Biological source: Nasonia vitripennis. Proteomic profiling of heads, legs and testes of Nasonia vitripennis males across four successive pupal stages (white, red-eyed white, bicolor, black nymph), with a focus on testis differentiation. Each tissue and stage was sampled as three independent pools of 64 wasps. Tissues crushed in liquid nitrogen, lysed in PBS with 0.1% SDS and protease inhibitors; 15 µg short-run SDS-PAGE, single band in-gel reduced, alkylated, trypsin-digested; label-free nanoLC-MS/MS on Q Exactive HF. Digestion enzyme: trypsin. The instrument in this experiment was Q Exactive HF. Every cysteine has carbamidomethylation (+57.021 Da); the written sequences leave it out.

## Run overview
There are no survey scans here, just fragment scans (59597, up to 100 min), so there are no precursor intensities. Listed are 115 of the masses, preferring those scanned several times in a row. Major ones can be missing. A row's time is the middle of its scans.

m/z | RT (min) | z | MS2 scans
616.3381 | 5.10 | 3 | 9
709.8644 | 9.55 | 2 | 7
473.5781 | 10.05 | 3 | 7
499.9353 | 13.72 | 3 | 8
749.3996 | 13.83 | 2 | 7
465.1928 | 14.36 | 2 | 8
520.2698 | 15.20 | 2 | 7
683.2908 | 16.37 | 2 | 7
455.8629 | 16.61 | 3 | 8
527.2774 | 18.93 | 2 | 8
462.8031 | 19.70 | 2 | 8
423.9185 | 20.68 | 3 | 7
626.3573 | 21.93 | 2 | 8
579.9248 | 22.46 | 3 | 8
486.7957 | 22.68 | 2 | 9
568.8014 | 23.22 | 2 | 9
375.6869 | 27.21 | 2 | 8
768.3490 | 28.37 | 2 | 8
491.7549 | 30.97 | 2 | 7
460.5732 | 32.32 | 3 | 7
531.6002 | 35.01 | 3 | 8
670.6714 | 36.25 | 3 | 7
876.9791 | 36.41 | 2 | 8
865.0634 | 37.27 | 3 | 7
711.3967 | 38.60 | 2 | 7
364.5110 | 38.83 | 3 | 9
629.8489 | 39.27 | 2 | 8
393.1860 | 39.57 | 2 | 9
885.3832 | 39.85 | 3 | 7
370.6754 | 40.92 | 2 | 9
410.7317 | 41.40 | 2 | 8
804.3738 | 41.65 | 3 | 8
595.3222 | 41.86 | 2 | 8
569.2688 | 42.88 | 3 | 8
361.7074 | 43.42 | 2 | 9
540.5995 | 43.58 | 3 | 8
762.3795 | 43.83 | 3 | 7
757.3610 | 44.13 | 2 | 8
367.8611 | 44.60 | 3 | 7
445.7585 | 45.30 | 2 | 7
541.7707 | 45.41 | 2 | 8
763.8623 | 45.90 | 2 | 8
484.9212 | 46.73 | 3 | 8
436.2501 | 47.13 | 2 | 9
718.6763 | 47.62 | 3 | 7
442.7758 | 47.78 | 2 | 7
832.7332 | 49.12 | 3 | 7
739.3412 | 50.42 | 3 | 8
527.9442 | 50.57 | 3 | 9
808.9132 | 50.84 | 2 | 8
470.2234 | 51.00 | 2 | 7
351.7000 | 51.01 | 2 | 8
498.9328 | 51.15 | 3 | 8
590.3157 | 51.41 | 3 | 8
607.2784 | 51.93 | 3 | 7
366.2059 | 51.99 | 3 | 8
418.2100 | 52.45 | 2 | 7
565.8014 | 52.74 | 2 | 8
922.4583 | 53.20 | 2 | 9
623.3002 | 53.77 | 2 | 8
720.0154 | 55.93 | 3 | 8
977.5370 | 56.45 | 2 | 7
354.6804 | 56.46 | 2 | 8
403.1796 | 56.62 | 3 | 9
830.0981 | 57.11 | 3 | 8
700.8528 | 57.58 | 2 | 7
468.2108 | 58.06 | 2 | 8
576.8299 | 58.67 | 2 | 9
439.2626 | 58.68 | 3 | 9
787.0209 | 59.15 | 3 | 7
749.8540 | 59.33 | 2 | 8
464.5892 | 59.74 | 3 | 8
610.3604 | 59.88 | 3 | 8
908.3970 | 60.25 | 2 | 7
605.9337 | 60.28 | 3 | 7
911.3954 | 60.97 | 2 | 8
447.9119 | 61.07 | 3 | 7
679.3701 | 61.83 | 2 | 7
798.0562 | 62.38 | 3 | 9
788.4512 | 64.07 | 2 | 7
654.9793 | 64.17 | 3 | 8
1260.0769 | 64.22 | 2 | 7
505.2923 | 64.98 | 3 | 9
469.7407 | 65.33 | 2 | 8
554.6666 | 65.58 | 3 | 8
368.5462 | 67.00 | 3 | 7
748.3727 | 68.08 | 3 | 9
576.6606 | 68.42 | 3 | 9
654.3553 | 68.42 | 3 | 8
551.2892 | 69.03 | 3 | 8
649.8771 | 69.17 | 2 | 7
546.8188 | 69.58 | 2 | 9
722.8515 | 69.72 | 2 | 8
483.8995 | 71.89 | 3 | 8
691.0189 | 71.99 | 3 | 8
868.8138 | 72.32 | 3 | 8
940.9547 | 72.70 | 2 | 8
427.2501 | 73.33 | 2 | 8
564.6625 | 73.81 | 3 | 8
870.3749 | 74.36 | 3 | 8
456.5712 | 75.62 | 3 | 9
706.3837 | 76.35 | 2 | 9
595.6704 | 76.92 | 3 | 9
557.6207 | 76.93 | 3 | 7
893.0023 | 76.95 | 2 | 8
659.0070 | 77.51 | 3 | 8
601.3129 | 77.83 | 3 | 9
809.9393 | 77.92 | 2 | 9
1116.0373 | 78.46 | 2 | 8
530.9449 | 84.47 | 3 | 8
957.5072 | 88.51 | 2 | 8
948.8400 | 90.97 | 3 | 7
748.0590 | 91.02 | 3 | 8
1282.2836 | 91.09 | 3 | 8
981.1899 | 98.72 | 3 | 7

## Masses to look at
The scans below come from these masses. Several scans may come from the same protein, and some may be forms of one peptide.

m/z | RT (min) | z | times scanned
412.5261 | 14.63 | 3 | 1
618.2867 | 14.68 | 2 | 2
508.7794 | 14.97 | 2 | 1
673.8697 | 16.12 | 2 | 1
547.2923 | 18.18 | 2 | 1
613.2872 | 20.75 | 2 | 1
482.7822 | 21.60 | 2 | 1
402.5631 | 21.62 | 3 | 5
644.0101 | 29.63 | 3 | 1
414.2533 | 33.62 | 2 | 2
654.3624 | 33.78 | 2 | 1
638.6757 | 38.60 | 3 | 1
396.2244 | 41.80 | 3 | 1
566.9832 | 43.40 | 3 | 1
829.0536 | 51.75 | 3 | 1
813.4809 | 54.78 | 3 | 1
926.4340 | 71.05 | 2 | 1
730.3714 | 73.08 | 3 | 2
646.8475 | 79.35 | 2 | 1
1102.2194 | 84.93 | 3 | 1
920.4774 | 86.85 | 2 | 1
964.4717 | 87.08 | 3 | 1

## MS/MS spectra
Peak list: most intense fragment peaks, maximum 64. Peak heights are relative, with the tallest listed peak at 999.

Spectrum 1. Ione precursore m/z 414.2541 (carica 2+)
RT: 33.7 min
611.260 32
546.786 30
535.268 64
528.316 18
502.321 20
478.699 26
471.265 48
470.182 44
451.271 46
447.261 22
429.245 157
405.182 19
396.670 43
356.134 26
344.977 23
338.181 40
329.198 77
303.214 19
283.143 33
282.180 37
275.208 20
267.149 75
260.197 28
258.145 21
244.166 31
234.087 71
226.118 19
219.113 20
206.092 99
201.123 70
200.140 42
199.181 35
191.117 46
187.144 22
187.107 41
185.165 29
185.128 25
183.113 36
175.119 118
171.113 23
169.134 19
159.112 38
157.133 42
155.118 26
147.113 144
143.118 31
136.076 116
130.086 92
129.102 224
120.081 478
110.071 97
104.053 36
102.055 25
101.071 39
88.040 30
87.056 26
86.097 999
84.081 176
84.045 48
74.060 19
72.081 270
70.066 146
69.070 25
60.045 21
Peak labels: imm(S) = 60.05, imm(P) = 70.07, imm(V) = 72.08, imm(Q-17) = 84.05, imm(K-17) = 84.08, imm(L/I) = 86.10, imm(Q) = 101.07, y1-18 = 129.10, y1-17 = 130.09, y1 = 147.11, a2 = 159.11, internal SL-18 = 183.11, b2 = 187.11, internal SL = 201.12, y2-17 = 258.15, b3-18 = 282.18, y4 = 429.25, y5 = 528.32
Peptide candidates:
* VSLVPGQK (highly likely)
From: Fibronectin type-III domain-containing protein (A0A7M7Q8H9)

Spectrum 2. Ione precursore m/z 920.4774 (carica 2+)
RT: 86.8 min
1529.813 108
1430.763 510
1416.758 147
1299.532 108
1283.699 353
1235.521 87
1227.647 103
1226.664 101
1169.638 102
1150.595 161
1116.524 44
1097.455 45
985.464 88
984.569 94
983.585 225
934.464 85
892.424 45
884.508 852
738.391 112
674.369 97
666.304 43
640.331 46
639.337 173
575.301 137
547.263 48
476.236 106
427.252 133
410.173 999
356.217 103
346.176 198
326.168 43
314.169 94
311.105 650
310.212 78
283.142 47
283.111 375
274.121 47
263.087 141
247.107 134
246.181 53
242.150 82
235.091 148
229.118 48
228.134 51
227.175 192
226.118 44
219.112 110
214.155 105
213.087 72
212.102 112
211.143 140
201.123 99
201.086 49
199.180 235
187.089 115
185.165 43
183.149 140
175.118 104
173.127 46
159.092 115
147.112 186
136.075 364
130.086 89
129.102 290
Peak labels: y1-18 = 129.10, y1-17 = 130.09, imm(Y) = 136.08, y1 = 147.11, imm(W) = 159.09, internal PL-28 = 183.15, internal PL = 211.14, y2 = 246.18, b2-64 = 247.11, a2 = 283.11, internal VPL = 310.21, b2 = 311.11, internal VVD = 314.17, b3-64 = 346.18, b3 = 410.17, internal LVVD = 427.25, y4 = 476.24, y5 = 575.30, internal PLVVDD = 639.34, y6 = 674.37, y8 = 884.51, y9 = 983.59, y11 = 1226.66, y12 = 1283.70, y13 = 1430.76
Peptide candidates:
* M(+15.99)YVFGGWVPLVVDDVK (highly likely)
From: Fibronectin type-III domain-containing protein (A0A7M7Q8H9)

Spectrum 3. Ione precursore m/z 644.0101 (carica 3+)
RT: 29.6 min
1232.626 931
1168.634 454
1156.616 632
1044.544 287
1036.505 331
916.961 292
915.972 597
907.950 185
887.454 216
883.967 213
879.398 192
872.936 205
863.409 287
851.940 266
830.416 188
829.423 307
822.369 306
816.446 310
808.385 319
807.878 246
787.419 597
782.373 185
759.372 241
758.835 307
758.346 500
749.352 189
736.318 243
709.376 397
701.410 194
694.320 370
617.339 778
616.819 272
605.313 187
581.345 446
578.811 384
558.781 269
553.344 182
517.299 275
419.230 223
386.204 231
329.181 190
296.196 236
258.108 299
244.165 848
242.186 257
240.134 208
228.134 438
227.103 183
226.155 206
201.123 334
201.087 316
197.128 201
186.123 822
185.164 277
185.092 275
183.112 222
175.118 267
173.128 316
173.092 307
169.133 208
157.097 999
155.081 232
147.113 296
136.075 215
Peak labels: y1 = 147.11, b2 = 157.10, y4-17^2+ = 173.09, b3 = 228.13, internal GAE = 258.11, y5 = 419.23, y12^2+ = 616.82, y7 = 694.32, y14^2+ = 709.38, y16^2+ = 787.42, y8 = 822.37, y17^2+ = 851.94, y19-64^2+ = 883.97, y18^2+ = 887.45, y19^2+ = 915.97, y10 = 1036.51, y12-64 = 1168.63, y12 = 1232.63
Peptide candidates:
* VGAEGVGKPVTLQM(+15.99)QGGGTK (almost certain)
From: Fibronectin type-III domain-containing protein (A0A7M7Q8H9)

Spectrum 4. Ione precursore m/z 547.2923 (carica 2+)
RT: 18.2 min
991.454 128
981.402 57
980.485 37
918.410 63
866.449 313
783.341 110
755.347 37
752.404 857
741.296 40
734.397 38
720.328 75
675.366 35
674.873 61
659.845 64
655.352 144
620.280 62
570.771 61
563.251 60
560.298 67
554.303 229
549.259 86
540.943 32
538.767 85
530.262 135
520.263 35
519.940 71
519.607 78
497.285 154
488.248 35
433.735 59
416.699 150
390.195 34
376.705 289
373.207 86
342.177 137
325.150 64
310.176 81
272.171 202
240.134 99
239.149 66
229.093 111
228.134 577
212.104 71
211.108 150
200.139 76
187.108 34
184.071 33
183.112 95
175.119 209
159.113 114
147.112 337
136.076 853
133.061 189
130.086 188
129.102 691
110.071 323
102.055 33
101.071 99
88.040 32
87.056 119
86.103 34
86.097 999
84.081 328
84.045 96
Peak labels: imm(Q-17) = 84.05, imm(L/I) = 86.10, imm(N) = 87.06, imm(Q) = 101.07, y1 = 175.12, a2 = 200.14, b2-17 = 211.11, internal NP = 212.10, b2 = 228.13, internal NN = 229.09, y2 = 272.17, b3-17 = 325.15, b3 = 342.18, y7^2+ = 376.71, y4 = 497.29, y5 = 554.30, y6 = 655.35, y7-18 = 734.40, y7 = 752.40, y8 = 866.45, y9 = 980.49
Peptide candidates:
* INNPTGPQPR (almost certain)
From: Fibronectin type-III domain-containing protein (A0A7M7Q8H9)

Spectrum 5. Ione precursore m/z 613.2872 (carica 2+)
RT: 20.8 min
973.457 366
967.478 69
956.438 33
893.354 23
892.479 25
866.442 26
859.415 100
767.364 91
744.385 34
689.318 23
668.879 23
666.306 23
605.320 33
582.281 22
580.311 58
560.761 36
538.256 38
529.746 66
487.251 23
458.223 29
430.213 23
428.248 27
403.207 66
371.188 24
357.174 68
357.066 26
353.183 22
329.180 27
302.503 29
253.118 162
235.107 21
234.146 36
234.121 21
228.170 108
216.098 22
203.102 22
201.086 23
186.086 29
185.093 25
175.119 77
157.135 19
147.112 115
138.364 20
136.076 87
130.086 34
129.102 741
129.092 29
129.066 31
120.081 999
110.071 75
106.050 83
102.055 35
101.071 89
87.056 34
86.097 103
Peak labels: imm(N) = 87.06, imm(E) = 102.06, y1 = 106.05, imm(F) = 120.08, internal TT-18 = 185.09, internal AE = 201.09, internal TT = 203.10, internal TN = 216.10, b2 = 228.17, y2-18 = 235.11, y2 = 253.12, internal KAE = 329.18, b4 = 428.25, b8^2+ = 430.21, b10^2+ = 560.76, b7 = 744.39, b8 = 859.42, b9-17 = 956.44, b9 = 973.46
Peptide candidates:
* VKAETTNDNFS (almost certain)
From: Fibronectin type-III domain-containing protein (A0A7M7Q8H9)

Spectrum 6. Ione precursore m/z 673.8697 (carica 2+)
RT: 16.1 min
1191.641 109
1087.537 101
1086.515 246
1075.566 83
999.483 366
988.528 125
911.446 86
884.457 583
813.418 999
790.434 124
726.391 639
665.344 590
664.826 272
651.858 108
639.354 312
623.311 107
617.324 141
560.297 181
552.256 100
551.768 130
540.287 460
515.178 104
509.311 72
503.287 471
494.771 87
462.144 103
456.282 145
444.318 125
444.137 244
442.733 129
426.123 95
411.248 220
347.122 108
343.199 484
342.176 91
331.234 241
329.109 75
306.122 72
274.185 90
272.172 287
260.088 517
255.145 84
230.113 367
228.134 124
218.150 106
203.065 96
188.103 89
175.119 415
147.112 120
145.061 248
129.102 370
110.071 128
Relative to scan 4, this peptide measures about 253.15 Da heavier. The peaks in common include that scan's b2, b3, y1 and y2. Moved by the same mass, divided by the ion's charge: that scan's y7^2+ to 503.29 (y9^2+ here).
Peak labels: y1 = 175.12, b2 = 228.13, y2-17 = 255.15, y2 = 272.17, b3 = 342.18, y3-17 = 411.25, y9-17^2+ = 494.77, y9^2+ = 503.29, b5 = 540.29, y10^2+ = 560.30, y11^2+ = 617.32, precursor-17^2+ = 665.34, y7-17 = 790.43, y9-17 = 988.53, b10 = 1075.57
Peptide candidates:
* INNPTGPQPRPR (highly likely)
From: Fibronectin type-III domain-containing protein (A0A7M7Q8H9)

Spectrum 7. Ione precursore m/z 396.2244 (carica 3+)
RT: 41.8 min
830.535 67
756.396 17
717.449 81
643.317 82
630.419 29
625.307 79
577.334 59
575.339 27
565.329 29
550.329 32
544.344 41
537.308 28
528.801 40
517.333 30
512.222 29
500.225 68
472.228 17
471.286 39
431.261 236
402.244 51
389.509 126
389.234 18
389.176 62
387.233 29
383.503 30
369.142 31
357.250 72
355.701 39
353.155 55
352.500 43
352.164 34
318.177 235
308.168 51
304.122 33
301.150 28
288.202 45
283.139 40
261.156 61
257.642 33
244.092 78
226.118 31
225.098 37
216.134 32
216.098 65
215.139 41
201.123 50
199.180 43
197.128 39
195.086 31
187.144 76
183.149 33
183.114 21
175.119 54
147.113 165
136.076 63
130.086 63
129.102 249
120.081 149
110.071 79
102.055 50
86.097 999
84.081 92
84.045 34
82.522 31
Peak labels: imm(K-17) = 84.08, imm(L/I) = 86.10, imm(H) = 110.07, imm(F) = 120.08, y1-18 = 129.10, y1-17 = 130.09, y1 = 147.11, internal TL-28 = 187.14, internal GH = 195.09, internal TL-18 = 197.13, internal TL = 215.14, y4^2+ = 216.13, y2 = 261.16, y3-17 = 301.15, b3 = 308.17, y3 = 318.18, y4 = 431.26, y5 = 544.34, b6-18 = 625.31, b6 = 643.32, b7 = 756.40
Peptide candidates:
* LGHSFTLIGNK (almost certain)
From: Fibronectin type-III domain-containing protein (A0A7M7Q8H9)
Probably co-isolated: HSQFIGYPIK/3 at m/z 397.22, with b2 = 225.10, b3 = 353.16, y3 = 357.25, b4 = 500.23, y5 = 577.33

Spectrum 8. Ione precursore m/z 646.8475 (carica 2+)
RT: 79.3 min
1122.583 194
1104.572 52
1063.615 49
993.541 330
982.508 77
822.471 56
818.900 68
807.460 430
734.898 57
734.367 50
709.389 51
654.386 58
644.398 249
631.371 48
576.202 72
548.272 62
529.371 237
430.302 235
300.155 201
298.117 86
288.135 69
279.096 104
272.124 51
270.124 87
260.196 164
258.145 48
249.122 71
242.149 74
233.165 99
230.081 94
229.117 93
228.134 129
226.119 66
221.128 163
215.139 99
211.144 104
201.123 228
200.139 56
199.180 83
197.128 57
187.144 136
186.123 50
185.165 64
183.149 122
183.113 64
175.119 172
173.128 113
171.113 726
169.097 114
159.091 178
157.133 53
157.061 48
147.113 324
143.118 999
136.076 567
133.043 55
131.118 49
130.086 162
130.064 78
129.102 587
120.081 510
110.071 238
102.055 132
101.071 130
Peak labels: imm(E) = 102.06, y1-18 = 129.10, y1-17 = 130.09, imm(Y) = 136.08, a2 = 143.12, y1 = 147.11, imm(W) = 159.09, b2 = 171.11, internal VE-28 = 201.12, internal VE = 229.12, y2 = 260.20, internal DVG = 272.12, internal YD = 279.10, b3 = 300.16, y4 = 430.30, y5 = 529.37, y6 = 644.40, y7 = 807.46, y8 = 993.54, y9-18 = 1104.57, y9 = 1122.58
Peptide candidates:
* AVEWYDVGIIK (almost certain)
From: Fibronectin type-III domain-containing protein (A0A7M7Q8H9)

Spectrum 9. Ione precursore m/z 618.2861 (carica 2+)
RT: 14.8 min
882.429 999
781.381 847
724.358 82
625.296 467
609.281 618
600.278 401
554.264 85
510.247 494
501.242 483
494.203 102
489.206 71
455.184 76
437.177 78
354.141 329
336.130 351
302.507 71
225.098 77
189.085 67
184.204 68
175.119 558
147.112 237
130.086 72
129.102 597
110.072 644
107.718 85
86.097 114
Peak labels: imm(H) = 110.07, y1 = 175.12, a2 = 189.09, internal SH = 225.10, b3-18 = 336.13, b3 = 354.14, b4-18 = 437.18, b4 = 455.18, b5-18 = 494.20, y9-18^2+ = 501.24, y9^2+ = 510.25, y4 = 554.26, precursor-18^2+ = 609.28, y5 = 625.30, y6 = 724.36, y7 = 781.38, y8 = 882.43
Peptide candidates:
* ESHTGVAYTDR (almost certain)
From: Fibronectin type-III domain-containing protein (A0A7M7Q8H9)

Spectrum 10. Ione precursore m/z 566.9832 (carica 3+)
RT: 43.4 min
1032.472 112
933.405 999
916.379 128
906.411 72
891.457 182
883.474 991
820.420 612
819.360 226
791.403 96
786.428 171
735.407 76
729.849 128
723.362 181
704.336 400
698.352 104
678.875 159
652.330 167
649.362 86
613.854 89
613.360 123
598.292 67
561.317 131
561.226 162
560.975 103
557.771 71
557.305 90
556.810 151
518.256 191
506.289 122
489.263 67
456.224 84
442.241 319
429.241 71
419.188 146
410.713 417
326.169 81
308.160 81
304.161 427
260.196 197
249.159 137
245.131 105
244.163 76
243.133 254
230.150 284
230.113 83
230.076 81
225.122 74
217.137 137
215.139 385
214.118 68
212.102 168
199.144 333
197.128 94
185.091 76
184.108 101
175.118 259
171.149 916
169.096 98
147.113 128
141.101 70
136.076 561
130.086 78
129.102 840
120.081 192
Peak labels: y1 = 175.12, b2-18 = 212.10, b2 = 230.11, b3-17 = 326.17, y10^2+ = 442.24, b4-18 = 456.22, y11^2+ = 506.29, y12^2+ = 556.81, precursor-18^3+ = 560.98, y13^2+ = 613.36, y14^2+ = 678.88, y15^2+ = 735.41, y9 = 786.43, y10 = 883.47
Peptide candidates:
* QTIMITKPGGNGGLVGR (almost certain)
From: Fibronectin type-III domain-containing protein (A0A7M7Q8H9)
Probably co-isolated: VVNDWVDER/2 at m/z 566.27, with b2 = 199.14, y2 = 304.16, y3 = 419.19, y4 = 518.26, y5 = 704.34, y6 = 819.36, y7 = 933.41, y8 = 1032.47

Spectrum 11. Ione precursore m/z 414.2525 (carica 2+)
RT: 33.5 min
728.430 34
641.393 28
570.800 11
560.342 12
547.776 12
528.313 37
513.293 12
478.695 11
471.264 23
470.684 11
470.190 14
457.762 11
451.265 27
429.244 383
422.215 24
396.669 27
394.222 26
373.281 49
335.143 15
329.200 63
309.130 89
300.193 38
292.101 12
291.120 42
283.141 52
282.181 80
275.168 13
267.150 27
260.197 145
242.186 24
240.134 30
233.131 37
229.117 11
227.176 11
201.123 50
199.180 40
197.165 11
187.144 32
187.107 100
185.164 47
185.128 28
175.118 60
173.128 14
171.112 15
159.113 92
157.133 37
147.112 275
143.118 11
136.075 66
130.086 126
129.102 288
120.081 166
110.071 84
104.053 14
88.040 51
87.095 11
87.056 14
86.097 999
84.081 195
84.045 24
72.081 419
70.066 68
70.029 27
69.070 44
The same precursor as scan 1 and at about the same time. The peaks in common include scan 1's b2, y1, y4 and y5.
Peak labels: imm(P) = 70.07, imm(V) = 72.08, imm(Q-17) = 84.05, imm(K-17) = 84.08, imm(L/I) = 86.10, y1-18 = 129.10, y1-17 = 130.09, y1 = 147.11, a2 = 159.11, internal SL-28 = 173.13, b2 = 187.11, internal SL = 201.12, y2 = 275.17, b3-18 = 282.18, internal PGQ = 283.14, b3 = 300.19, y4 = 429.24, y5 = 528.31, y6 = 641.39, y7 = 728.43
Peptide candidates:
* VSLVPGQK (almost certain)
From: Fibronectin type-III domain-containing protein (A0A7M7Q8H9)

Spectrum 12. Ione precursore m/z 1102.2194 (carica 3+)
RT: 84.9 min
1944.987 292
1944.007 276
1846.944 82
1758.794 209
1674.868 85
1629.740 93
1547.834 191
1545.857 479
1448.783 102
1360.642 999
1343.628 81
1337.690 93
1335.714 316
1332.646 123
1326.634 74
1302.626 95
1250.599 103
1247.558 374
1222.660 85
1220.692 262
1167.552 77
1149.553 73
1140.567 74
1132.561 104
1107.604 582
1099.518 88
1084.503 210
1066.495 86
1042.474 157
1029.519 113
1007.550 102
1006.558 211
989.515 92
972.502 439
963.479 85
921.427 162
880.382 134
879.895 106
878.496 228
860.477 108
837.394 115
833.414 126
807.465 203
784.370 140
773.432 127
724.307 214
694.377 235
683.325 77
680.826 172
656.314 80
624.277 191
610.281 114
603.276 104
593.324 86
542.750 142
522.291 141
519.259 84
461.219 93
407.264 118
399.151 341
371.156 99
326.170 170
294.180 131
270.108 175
Peak labels: internal PGD = 270.11, y2 = 294.18, internal PLD = 326.17, internal PGDE = 399.15, y3 = 407.26, b8^2+ = 461.22, y4 = 522.29, b9^2+ = 542.75, y5 = 593.32, b10^2+ = 624.28, b6 = 656.31, b11^2+ = 680.83, y6 = 694.38, y14^2+ = 773.43, b7 = 784.37, y7 = 807.47, y8-18 = 860.48, y8 = 878.50, b15^2+ = 879.90, b8 = 921.43, y18-18^2+ = 963.48, y18^2+ = 972.50, y9-17 = 989.52, y9 = 1006.56, b18^2+ = 1042.47, b9-18 = 1066.50, b9 = 1084.50, y10 = 1107.60, b20^2+ = 1149.55, y11 = 1220.69, b10 = 1247.56, a11 = 1332.65, y12 = 1335.71, b11-17 = 1343.63, b11 = 1360.64, y13 = 1448.78, y14 = 1545.86, b14 = 1629.74, y15 = 1674.87, b15 = 1758.79, y17 = 1846.94, y18 = 1944.01
Peptide candidates:
* GHNFTVQHYYLPGDEPLDITQALTADLFK with an M+1 precursor (almost certain)
From: Fibronectin type-III domain-containing protein (A0A7M7Q8H9)

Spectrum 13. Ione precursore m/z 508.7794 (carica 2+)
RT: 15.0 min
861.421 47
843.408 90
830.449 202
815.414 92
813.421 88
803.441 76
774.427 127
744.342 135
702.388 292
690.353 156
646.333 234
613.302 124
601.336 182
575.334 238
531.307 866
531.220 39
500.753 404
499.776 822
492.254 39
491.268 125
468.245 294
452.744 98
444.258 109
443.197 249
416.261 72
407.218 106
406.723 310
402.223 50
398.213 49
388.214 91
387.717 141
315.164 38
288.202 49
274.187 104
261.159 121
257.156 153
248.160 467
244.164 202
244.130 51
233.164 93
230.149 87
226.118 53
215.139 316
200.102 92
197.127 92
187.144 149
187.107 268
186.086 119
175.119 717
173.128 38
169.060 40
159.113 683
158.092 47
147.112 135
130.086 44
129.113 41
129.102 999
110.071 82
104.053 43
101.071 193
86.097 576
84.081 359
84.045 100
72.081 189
Peak labels: imm(V) = 72.08, imm(Q-17) = 84.05, imm(L/I) = 86.10, imm(Q) = 101.07, imm(R) = 129.11, y1-17 = 158.09, a2 = 159.11, y1 = 175.12, b2 = 187.11, y2 = 288.20, b3 = 315.16, y7-18^2+ = 406.72, y7-17^2+ = 407.22, y3 = 416.26, precursor-18^2+ = 499.78, y5 = 601.34, y6 = 702.39, y7-17 = 813.42, y7 = 830.45
Peptide candidates:
* SVQTGQQIR (almost certain)
From: Fibronectin type-III domain-containing protein (A0A7M7Q8H9)
Probably co-isolated: RGNDAVMVR/2 at m/z 509.27, with y2 = 274.19, b4 = 443.20, y5 = 575.33, b6 = 613.30, b7 = 744.34, b8 = 843.41, y8 = 861.42

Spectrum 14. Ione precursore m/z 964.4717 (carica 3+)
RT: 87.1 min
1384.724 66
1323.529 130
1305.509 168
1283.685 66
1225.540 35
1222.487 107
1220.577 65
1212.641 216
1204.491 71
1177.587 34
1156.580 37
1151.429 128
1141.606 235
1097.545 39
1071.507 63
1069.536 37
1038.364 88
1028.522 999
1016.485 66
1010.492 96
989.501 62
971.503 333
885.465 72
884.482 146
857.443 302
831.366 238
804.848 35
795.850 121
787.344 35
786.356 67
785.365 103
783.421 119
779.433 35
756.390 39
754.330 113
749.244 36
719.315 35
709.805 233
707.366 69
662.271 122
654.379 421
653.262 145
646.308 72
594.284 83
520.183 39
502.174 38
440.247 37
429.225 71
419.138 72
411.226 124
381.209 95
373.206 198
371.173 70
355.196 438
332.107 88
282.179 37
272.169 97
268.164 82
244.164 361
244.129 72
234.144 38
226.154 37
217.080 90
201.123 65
Peak labels: b2 = 217.08, y2-18 = 226.15, internal ATA = 244.13, y2 = 244.16, internal PAI = 282.18, b3 = 332.11, y3-18 = 355.20, y3 = 373.21, b4 = 419.14, b5-18 = 502.17, b5 = 520.18, y6 = 654.38, y7 = 783.42, y9 = 971.50, y10 = 1028.52, b11 = 1038.36, y11 = 1141.61, y25-18^2+ = 1177.59, y12 = 1212.64, b13 = 1222.49, y13 = 1283.69, b14-18 = 1305.51, b14 = 1323.53, y14 = 1384.72
Peptide candidates:
* SEDSTGGDSMALATLATAALGSTEPAIEPK (highly likely)
From: Fibronectin type-III domain-containing protein (A0A7M7Q8H9)

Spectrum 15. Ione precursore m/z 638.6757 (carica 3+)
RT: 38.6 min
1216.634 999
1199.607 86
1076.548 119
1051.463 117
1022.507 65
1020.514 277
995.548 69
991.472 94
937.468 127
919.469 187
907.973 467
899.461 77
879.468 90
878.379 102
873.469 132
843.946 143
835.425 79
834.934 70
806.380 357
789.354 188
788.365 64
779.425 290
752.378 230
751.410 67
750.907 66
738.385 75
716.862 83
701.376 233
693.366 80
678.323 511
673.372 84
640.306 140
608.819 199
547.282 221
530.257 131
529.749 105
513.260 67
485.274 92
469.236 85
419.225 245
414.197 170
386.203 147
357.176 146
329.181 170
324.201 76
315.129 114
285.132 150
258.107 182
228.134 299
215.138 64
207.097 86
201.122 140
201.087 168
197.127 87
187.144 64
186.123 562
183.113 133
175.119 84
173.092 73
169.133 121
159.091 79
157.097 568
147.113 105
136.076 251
Compared with scan 3, the neutral mass is about 16.00 Da lighter. Shared peaks include scan 3's b2, b3, y1 and y5. Shifted by that mass, divided by the ion's charge: that scan's y7 to 678.32, y8 to 806.38, y10 to 1020.51, y12 to 1216.63, y12^2+ to 608.82.
Peak labels: y1 = 147.11, b2 = 157.10, internal PV-28 = 169.13, y4-17^2+ = 173.09, internal VT-18 = 183.11, internal GK = 186.12, internal TL-28 = 187.14, internal PV = 197.13, internal AE = 201.09, internal VT = 201.12, internal TL = 215.14, b3 = 228.13, internal GAE = 258.11, internal GAEG = 315.13, a4 = 329.18, b4 = 357.18, a5 = 386.20, b5 = 414.20, y5 = 419.23, a6 = 485.27, b6 = 513.26, y6-17 = 530.26, y6 = 547.28, y12^2+ = 608.82, y7 = 678.32, y14^2+ = 701.38, y15^2+ = 750.91, y15^2+ 13C = 751.41, y16^2+ = 779.43, y8-18 = 788.37, y8-17 = 789.35, y8 = 806.38, y17-18^2+ = 834.93, y17-17^2+ = 835.43, y17^2+ = 843.95, y18^2+ = 879.47, y19-17^2+ = 899.46, y19^2+ = 907.97, y9 = 919.47, b11 = 995.55, y10 = 1020.51, y12-17 = 1199.61, y12 = 1216.63
Peptide candidates:
* VGAEGVGKPVTLQMQGGGTK (almost certain)
From: Fibronectin type-III domain-containing protein (A0A7M7Q8H9)

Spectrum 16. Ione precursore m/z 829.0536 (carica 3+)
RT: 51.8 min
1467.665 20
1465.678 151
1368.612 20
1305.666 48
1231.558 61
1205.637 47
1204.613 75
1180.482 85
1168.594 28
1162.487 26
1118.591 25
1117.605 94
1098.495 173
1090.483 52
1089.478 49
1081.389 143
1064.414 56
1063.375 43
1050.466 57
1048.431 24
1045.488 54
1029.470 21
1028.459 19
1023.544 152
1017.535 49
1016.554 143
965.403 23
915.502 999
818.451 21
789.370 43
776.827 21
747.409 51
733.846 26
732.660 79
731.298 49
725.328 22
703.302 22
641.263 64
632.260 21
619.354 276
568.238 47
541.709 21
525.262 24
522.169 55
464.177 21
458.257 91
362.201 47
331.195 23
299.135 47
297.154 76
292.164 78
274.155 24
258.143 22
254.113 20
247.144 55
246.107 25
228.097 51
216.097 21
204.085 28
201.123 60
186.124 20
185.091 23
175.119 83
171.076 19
Peak labels: y1 = 175.12, internal PS = 185.09, internal VT = 201.12, internal NT = 216.10, b3-18 = 228.10, b3 = 246.11, internal PAQ = 297.15, b4-18 = 299.14, y8^2+ = 458.26, b5 = 464.18, y5 = 619.35, y6 = 747.41, y7 = 818.45, y8 = 915.50, y9 = 1016.55, b11 = 1081.39, y10 = 1117.61, b12-18 = 1162.49, b12 = 1180.48, y11 = 1204.61, y12 = 1305.67
Peptide candidates:
* SASAM(+15.99)SENTGEVTSTTPAQPSFIR (almost certain)
From: Fibronectin type-III domain-containing protein (A0A7M7Q8H9)

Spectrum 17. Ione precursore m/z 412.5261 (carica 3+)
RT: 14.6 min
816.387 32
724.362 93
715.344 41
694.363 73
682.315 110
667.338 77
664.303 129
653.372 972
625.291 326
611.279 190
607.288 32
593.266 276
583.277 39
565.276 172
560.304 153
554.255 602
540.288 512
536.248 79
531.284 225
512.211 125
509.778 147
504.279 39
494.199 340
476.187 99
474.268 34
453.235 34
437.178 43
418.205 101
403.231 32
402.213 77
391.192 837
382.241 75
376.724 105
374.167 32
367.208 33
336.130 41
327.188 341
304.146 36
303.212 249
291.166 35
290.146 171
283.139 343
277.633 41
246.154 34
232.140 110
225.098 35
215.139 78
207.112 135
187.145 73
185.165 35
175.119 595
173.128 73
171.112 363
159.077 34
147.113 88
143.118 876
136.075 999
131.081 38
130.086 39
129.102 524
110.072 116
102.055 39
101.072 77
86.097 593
Same neutral mass as scan 9, in a different charge state and at about the same time. Recurring here: scan 9's y1, y4, y5 and y6.
Peak labels: a1 = 102.06, imm(H) = 110.07, internal TG-28 = 131.08, imm(Y) = 136.08, internal VA-28 = 143.12, internal TG = 159.08, internal VA = 171.11, y1 = 175.12, internal SH = 225.10, y4^2+ = 277.63, y2 = 290.15, y5-18^2+ = 304.15, b3-18 = 336.13, y3-17 = 374.17, y3 = 391.19, b4-18 = 437.18, b5-18 = 494.20, b5 = 512.21, y4-18 = 536.25, y4 = 554.26, b6-18 = 593.27, y5-18 = 607.29, b6 = 611.28, y5 = 625.29, b7-18 = 664.30, b7 = 682.32, y6 = 724.36
Peptide candidates:
* ESHTGVAYTDR (almost certain)
From: Fibronectin type-III domain-containing protein (A0A7M7Q8H9)

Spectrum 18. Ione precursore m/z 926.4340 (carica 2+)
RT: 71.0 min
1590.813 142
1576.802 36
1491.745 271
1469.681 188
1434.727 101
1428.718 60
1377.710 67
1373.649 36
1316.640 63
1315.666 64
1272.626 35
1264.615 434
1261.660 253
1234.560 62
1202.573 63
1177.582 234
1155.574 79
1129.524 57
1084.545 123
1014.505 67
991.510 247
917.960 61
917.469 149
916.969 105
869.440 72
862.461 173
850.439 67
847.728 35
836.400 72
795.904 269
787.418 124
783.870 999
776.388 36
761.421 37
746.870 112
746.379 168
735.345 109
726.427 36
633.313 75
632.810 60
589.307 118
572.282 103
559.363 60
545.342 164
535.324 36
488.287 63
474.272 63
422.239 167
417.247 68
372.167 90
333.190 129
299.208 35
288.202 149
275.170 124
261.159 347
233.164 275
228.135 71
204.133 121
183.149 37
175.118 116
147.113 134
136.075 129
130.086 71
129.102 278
Peak labels: imm(Y) = 136.08, y1 = 175.12, y3 = 333.19, y14^2+ = 735.35, y7-17 = 776.39, y15^2+ = 783.87, y8 = 850.44, y10 = 1084.55, y11 = 1155.57, y14 = 1469.68
Peptide candidates:
* GDIPPGCAAYGFVVDGTR (highly likely)
From: Fibronectin type-III domain-containing protein (A0A7M7Q8H9)
Probably co-isolated: KFNAQPDQLCLIFAGK/2 at m/z 925.48, with y1 = 147.11, y2 = 204.13, y3 = 275.17, y4 = 422.24, y5 = 535.32, b5 = 589.31, y11 = 1261.66, b12 = 1428.72

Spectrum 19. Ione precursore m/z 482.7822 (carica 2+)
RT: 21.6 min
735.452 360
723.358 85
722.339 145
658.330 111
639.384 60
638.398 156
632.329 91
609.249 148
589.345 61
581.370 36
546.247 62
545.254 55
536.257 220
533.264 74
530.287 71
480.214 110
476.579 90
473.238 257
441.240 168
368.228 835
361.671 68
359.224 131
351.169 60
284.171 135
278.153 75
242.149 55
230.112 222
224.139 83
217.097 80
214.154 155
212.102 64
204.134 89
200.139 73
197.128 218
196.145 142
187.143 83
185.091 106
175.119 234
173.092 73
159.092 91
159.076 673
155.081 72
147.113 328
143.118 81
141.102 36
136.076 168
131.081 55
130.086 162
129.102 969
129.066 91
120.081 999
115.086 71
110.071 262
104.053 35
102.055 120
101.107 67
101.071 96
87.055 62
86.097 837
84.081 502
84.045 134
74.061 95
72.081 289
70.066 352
Peak labels: imm(P) = 70.07, a1 = 74.06, imm(K-17) = 84.08, imm(L/I) = 86.10, imm(K) = 101.11, imm(H) = 110.07, y1-18 = 129.10, y1-17 = 130.09, a2 = 131.08, y1 = 147.11, b2 = 159.08, b3-18 = 212.10, b3 = 230.11, internal GAI = 242.15, y2 = 284.17, y7^2+ = 368.23, y5 = 581.37, internal PGAILH = 589.35, y6 = 638.40, y7 = 735.45
Peptide candidates:
* TGAPGAILHK (almost certain)
From: Fibronectin type-III domain-containing protein (A0A7M7Q8H9)

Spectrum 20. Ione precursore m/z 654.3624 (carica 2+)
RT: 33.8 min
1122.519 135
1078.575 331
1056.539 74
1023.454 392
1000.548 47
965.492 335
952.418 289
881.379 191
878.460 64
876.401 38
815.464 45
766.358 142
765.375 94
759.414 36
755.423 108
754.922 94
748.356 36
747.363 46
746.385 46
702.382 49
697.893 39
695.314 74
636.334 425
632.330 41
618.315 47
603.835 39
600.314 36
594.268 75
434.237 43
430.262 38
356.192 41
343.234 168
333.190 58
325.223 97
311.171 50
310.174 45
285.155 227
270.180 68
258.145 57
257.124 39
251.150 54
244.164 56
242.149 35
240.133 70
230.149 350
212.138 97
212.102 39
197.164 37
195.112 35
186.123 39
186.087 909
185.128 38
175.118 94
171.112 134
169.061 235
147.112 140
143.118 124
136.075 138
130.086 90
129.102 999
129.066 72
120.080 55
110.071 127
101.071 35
Peak labels: y1-18 = 129.10, y1-17 = 130.09, imm(Y) = 136.08, y1 = 147.11, b2-18 = 212.14, b2 = 230.15, y2 = 310.17, b3-18 = 325.22, b3 = 343.23, b4 = 430.26, y11^2+ = 603.84, y6 = 636.33, y7-18 = 747.36, y7-17 = 748.36, y7 = 765.38, y8 = 878.46, y9 = 965.49, y10 = 1078.58
Peptide candidates:
* TKISLEPGTAYK (almost certain)
From: Fibronectin type-III domain-containing protein (A0A7M7Q8H9)
Probably co-isolated: GQVAADATCTWK/2 at m/z 654.31, with b2 = 186.09, b3 = 285.16, y2 = 333.19, b4 = 356.19, y3 = 434.24, y4 = 594.27, y5 = 695.31, y6 = 766.36, y7 = 881.38, y8 = 952.42, y9 = 1023.45, y10 = 1122.52

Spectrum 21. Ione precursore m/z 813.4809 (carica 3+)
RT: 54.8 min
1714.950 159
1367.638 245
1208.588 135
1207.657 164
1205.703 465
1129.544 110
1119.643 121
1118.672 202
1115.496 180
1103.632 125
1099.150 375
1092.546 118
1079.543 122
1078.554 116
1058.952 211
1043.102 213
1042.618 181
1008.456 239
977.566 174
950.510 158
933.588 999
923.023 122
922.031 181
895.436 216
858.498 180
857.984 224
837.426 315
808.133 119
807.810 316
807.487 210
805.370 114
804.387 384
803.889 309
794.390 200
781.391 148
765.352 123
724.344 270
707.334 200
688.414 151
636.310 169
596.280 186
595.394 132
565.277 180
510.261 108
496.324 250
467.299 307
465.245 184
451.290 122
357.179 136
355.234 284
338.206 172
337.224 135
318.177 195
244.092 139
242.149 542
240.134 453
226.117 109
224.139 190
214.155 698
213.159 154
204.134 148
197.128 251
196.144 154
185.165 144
Peak labels: internal IV-28 = 185.17, internal IV = 213.16, a2 = 214.16, b2-18 = 224.14, internal QP = 226.12, b2 = 242.15, b3-18 = 337.22, b3-17 = 338.21, b3 = 355.23, b4-17 = 451.29, y8^2+ = 467.30, y4 = 496.32, y5 = 595.39, internal PQIVHL = 688.41, precursor-18^3+ = 807.49, precursor-17^3+ = 807.81, y16^2+ = 857.98, y17^2+ = 922.03, y8 = 933.59, y19^2+ = 1042.62, y20^2+ = 1099.15, b10-17 = 1103.63, y10 = 1118.67, y11 = 1205.70, y16 = 1714.95
Peptide candidates:
* QIILQKPGQNISGQPQIVHLVK (highly likely)
From: Fibronectin type-III domain-containing protein (A0A7M7Q8H9)

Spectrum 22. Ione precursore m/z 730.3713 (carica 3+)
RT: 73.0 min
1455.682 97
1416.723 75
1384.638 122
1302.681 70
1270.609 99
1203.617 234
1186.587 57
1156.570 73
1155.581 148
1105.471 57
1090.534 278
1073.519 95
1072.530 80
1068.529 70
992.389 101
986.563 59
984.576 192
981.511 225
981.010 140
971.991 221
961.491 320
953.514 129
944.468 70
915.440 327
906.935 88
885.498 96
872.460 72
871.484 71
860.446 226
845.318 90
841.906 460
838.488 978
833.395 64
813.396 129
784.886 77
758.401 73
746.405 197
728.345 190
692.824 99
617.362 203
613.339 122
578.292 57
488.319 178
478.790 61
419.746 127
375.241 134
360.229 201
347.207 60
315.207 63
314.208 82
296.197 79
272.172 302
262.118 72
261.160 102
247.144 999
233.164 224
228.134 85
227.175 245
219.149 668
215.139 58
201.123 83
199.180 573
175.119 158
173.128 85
Peak labels: y1 = 175.12, a2 = 219.15, internal NI = 228.13, internal FL-28 = 233.16, b2 = 247.14, internal FL = 261.16, internal FGG = 262.12, y2 = 272.17, b3 = 360.23, y7^2+ = 419.75, y10^2+ = 578.29, y5 = 613.34, y12^2+ = 692.82, y13^2+ = 728.35, y14^2+ = 784.89, y15^2+ = 813.40, y16-17^2+ = 833.40, y7 = 838.49, y16^2+ = 841.91, y17-17^2+ = 906.94, y17^2+ = 915.44, y8 = 953.51, y18^2+ = 971.99, y10 = 1155.58, y11 = 1270.61, y12 = 1384.64, y13 = 1455.68
Peptide candidates:
* VFLFGGLANDSDDPKNNIPR (almost certain)
From: Fibronectin type-III domain-containing protein (A0A7M7Q8H9)
Probably co-isolated: LLSLTDKNVLETNEELSIR/3 at m/z 729.73, with b2 = 227.18, b3 = 314.21, y4 = 488.32, y5 = 617.36, y6 = 746.41, y7 = 860.45, b8 = 885.50, y8 = 961.49, b9 = 984.58, y9 = 1090.53, y10 = 1203.62, y11 = 1302.68, y12 = 1416.72

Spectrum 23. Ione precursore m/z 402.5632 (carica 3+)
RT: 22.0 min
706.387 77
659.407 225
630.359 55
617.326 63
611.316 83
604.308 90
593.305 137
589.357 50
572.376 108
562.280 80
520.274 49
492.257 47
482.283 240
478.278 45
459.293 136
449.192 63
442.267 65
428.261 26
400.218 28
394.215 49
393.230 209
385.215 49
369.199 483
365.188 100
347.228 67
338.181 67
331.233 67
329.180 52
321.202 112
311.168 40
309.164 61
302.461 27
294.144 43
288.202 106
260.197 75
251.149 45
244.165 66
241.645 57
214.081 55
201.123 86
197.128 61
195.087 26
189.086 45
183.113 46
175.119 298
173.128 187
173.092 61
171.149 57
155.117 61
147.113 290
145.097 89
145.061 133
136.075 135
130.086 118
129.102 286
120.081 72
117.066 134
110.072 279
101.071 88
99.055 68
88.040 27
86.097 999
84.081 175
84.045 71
Peak labels: imm(L/I) = 86.10, imm(H) = 110.07, internal TA-28 = 145.10, internal TA = 173.09, a2 = 173.13, y1 = 175.12, b2-18 = 183.11, internal GH = 195.09, b2 = 201.12, y4^2+ = 241.65, internal LH = 251.15, b3 = 338.18, y3 = 369.20, y4 = 482.28, b5-18 = 492.26, b6-18 = 593.31, b6 = 611.32, b7-18 = 706.39
Peptide candidates:
* SLHTATLIGHR (almost certain)
From: Fibronectin type-III domain-containing protein (A0A7M7Q8H9)

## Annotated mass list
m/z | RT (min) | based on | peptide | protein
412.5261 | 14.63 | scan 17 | ESHTGVAYTDR | Fibronectin type-III domain-containing protein (A0A7M7Q8H9)
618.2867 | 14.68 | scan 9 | ESHTGVAYTDR | Fibronectin type-III domain-containing protein (A0A7M7Q8H9)
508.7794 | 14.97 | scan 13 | SVQTGQQIR | Fibronectin type-III domain-containing protein (A0A7M7Q8H9)
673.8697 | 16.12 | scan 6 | INNPTGPQPRPR | Fibronectin type-III domain-containing protein (A0A7M7Q8H9)
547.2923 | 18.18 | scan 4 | INNPTGPQPR | Fibronectin type-III domain-containing protein (A0A7M7Q8H9)
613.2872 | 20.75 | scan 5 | VKAETTNDNFS | Fibronectin type-III domain-containing protein (A0A7M7Q8H9)
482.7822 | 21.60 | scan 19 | TGAPGAILHK | Fibronectin type-III domain-containing protein (A0A7M7Q8H9)
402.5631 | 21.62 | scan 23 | SLHTATLIGHR | Fibronectin type-III domain-containing protein (A0A7M7Q8H9)
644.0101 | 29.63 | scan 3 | VGAEGVGKPVTLQM(+15.99)QGGGTK | Fibronectin type-III domain-containing protein (A0A7M7Q8H9)
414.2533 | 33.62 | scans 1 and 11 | VSLVPGQK | Fibronectin type-III domain-containing protein (A0A7M7Q8H9)
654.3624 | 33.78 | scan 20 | TKISLEPGTAYK | Fibronectin type-III domain-containing protein (A0A7M7Q8H9)
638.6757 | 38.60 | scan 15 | VGAEGVGKPVTLQMQGGGTK | Fibronectin type-III domain-containing protein (A0A7M7Q8H9)
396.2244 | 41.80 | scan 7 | LGHSFTLIGNK | Fibronectin type-III domain-containing protein (A0A7M7Q8H9)
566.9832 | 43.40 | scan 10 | QTIMITKPGGNGGLVGR | Fibronectin type-III domain-containing protein (A0A7M7Q8H9)
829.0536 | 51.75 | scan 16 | SASAM(+15.99)SENTGEVTSTTPAQPSFIR | Fibronectin type-III domain-containing protein (A0A7M7Q8H9)
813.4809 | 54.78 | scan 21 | QIILQKPGQNISGQPQIVHLVK | Fibronectin type-III domain-containing protein (A0A7M7Q8H9)
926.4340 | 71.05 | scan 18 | GDIPPGCAAYGFVVDGTR | Fibronectin type-III domain-containing protein (A0A7M7Q8H9)
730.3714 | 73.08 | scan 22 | VFLFGGLANDSDDPKNNIPR | Fibronectin type-III domain-containing protein (A0A7M7Q8H9)
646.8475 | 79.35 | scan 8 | AVEWYDVGIIK | Fibronectin type-III domain-containing protein (A0A7M7Q8H9)
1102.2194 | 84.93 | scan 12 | GHNFTVQHYYLPGDEPLDITQALTADLFK with an M+1 precursor | Fibronectin type-III domain-containing protein (A0A7M7Q8H9)
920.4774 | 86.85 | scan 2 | M(+15.99)YVFGGWVPLVVDDVK | Fibronectin type-III domain-containing protein (A0A7M7Q8H9)
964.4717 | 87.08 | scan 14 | SEDSTGGDSMALATLATAALGSTEPAIEPK | Fibronectin type-III domain-containing protein (A0A7M7Q8H9)

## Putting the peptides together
- Scans 1, 2, 3, 4, 5, 6, 7, 8, 9, 10, 11, 12, 13, 14, 15, 16, 17, 18, 19, 20, 21, 22 and 23: 20 peptides of Fibronectin type-III domain-containing protein (A0A7M7Q8H9). These scans cover residues 11-22, 65-82, 127-157, 189-199, 244-270, 601-609, 628-649, 661-668, 718-734, 825-834, 846-865, 1357-1386, 1408-1447, 1450-1461, 1529-1552 and 1633-1643 of its 1643 residues.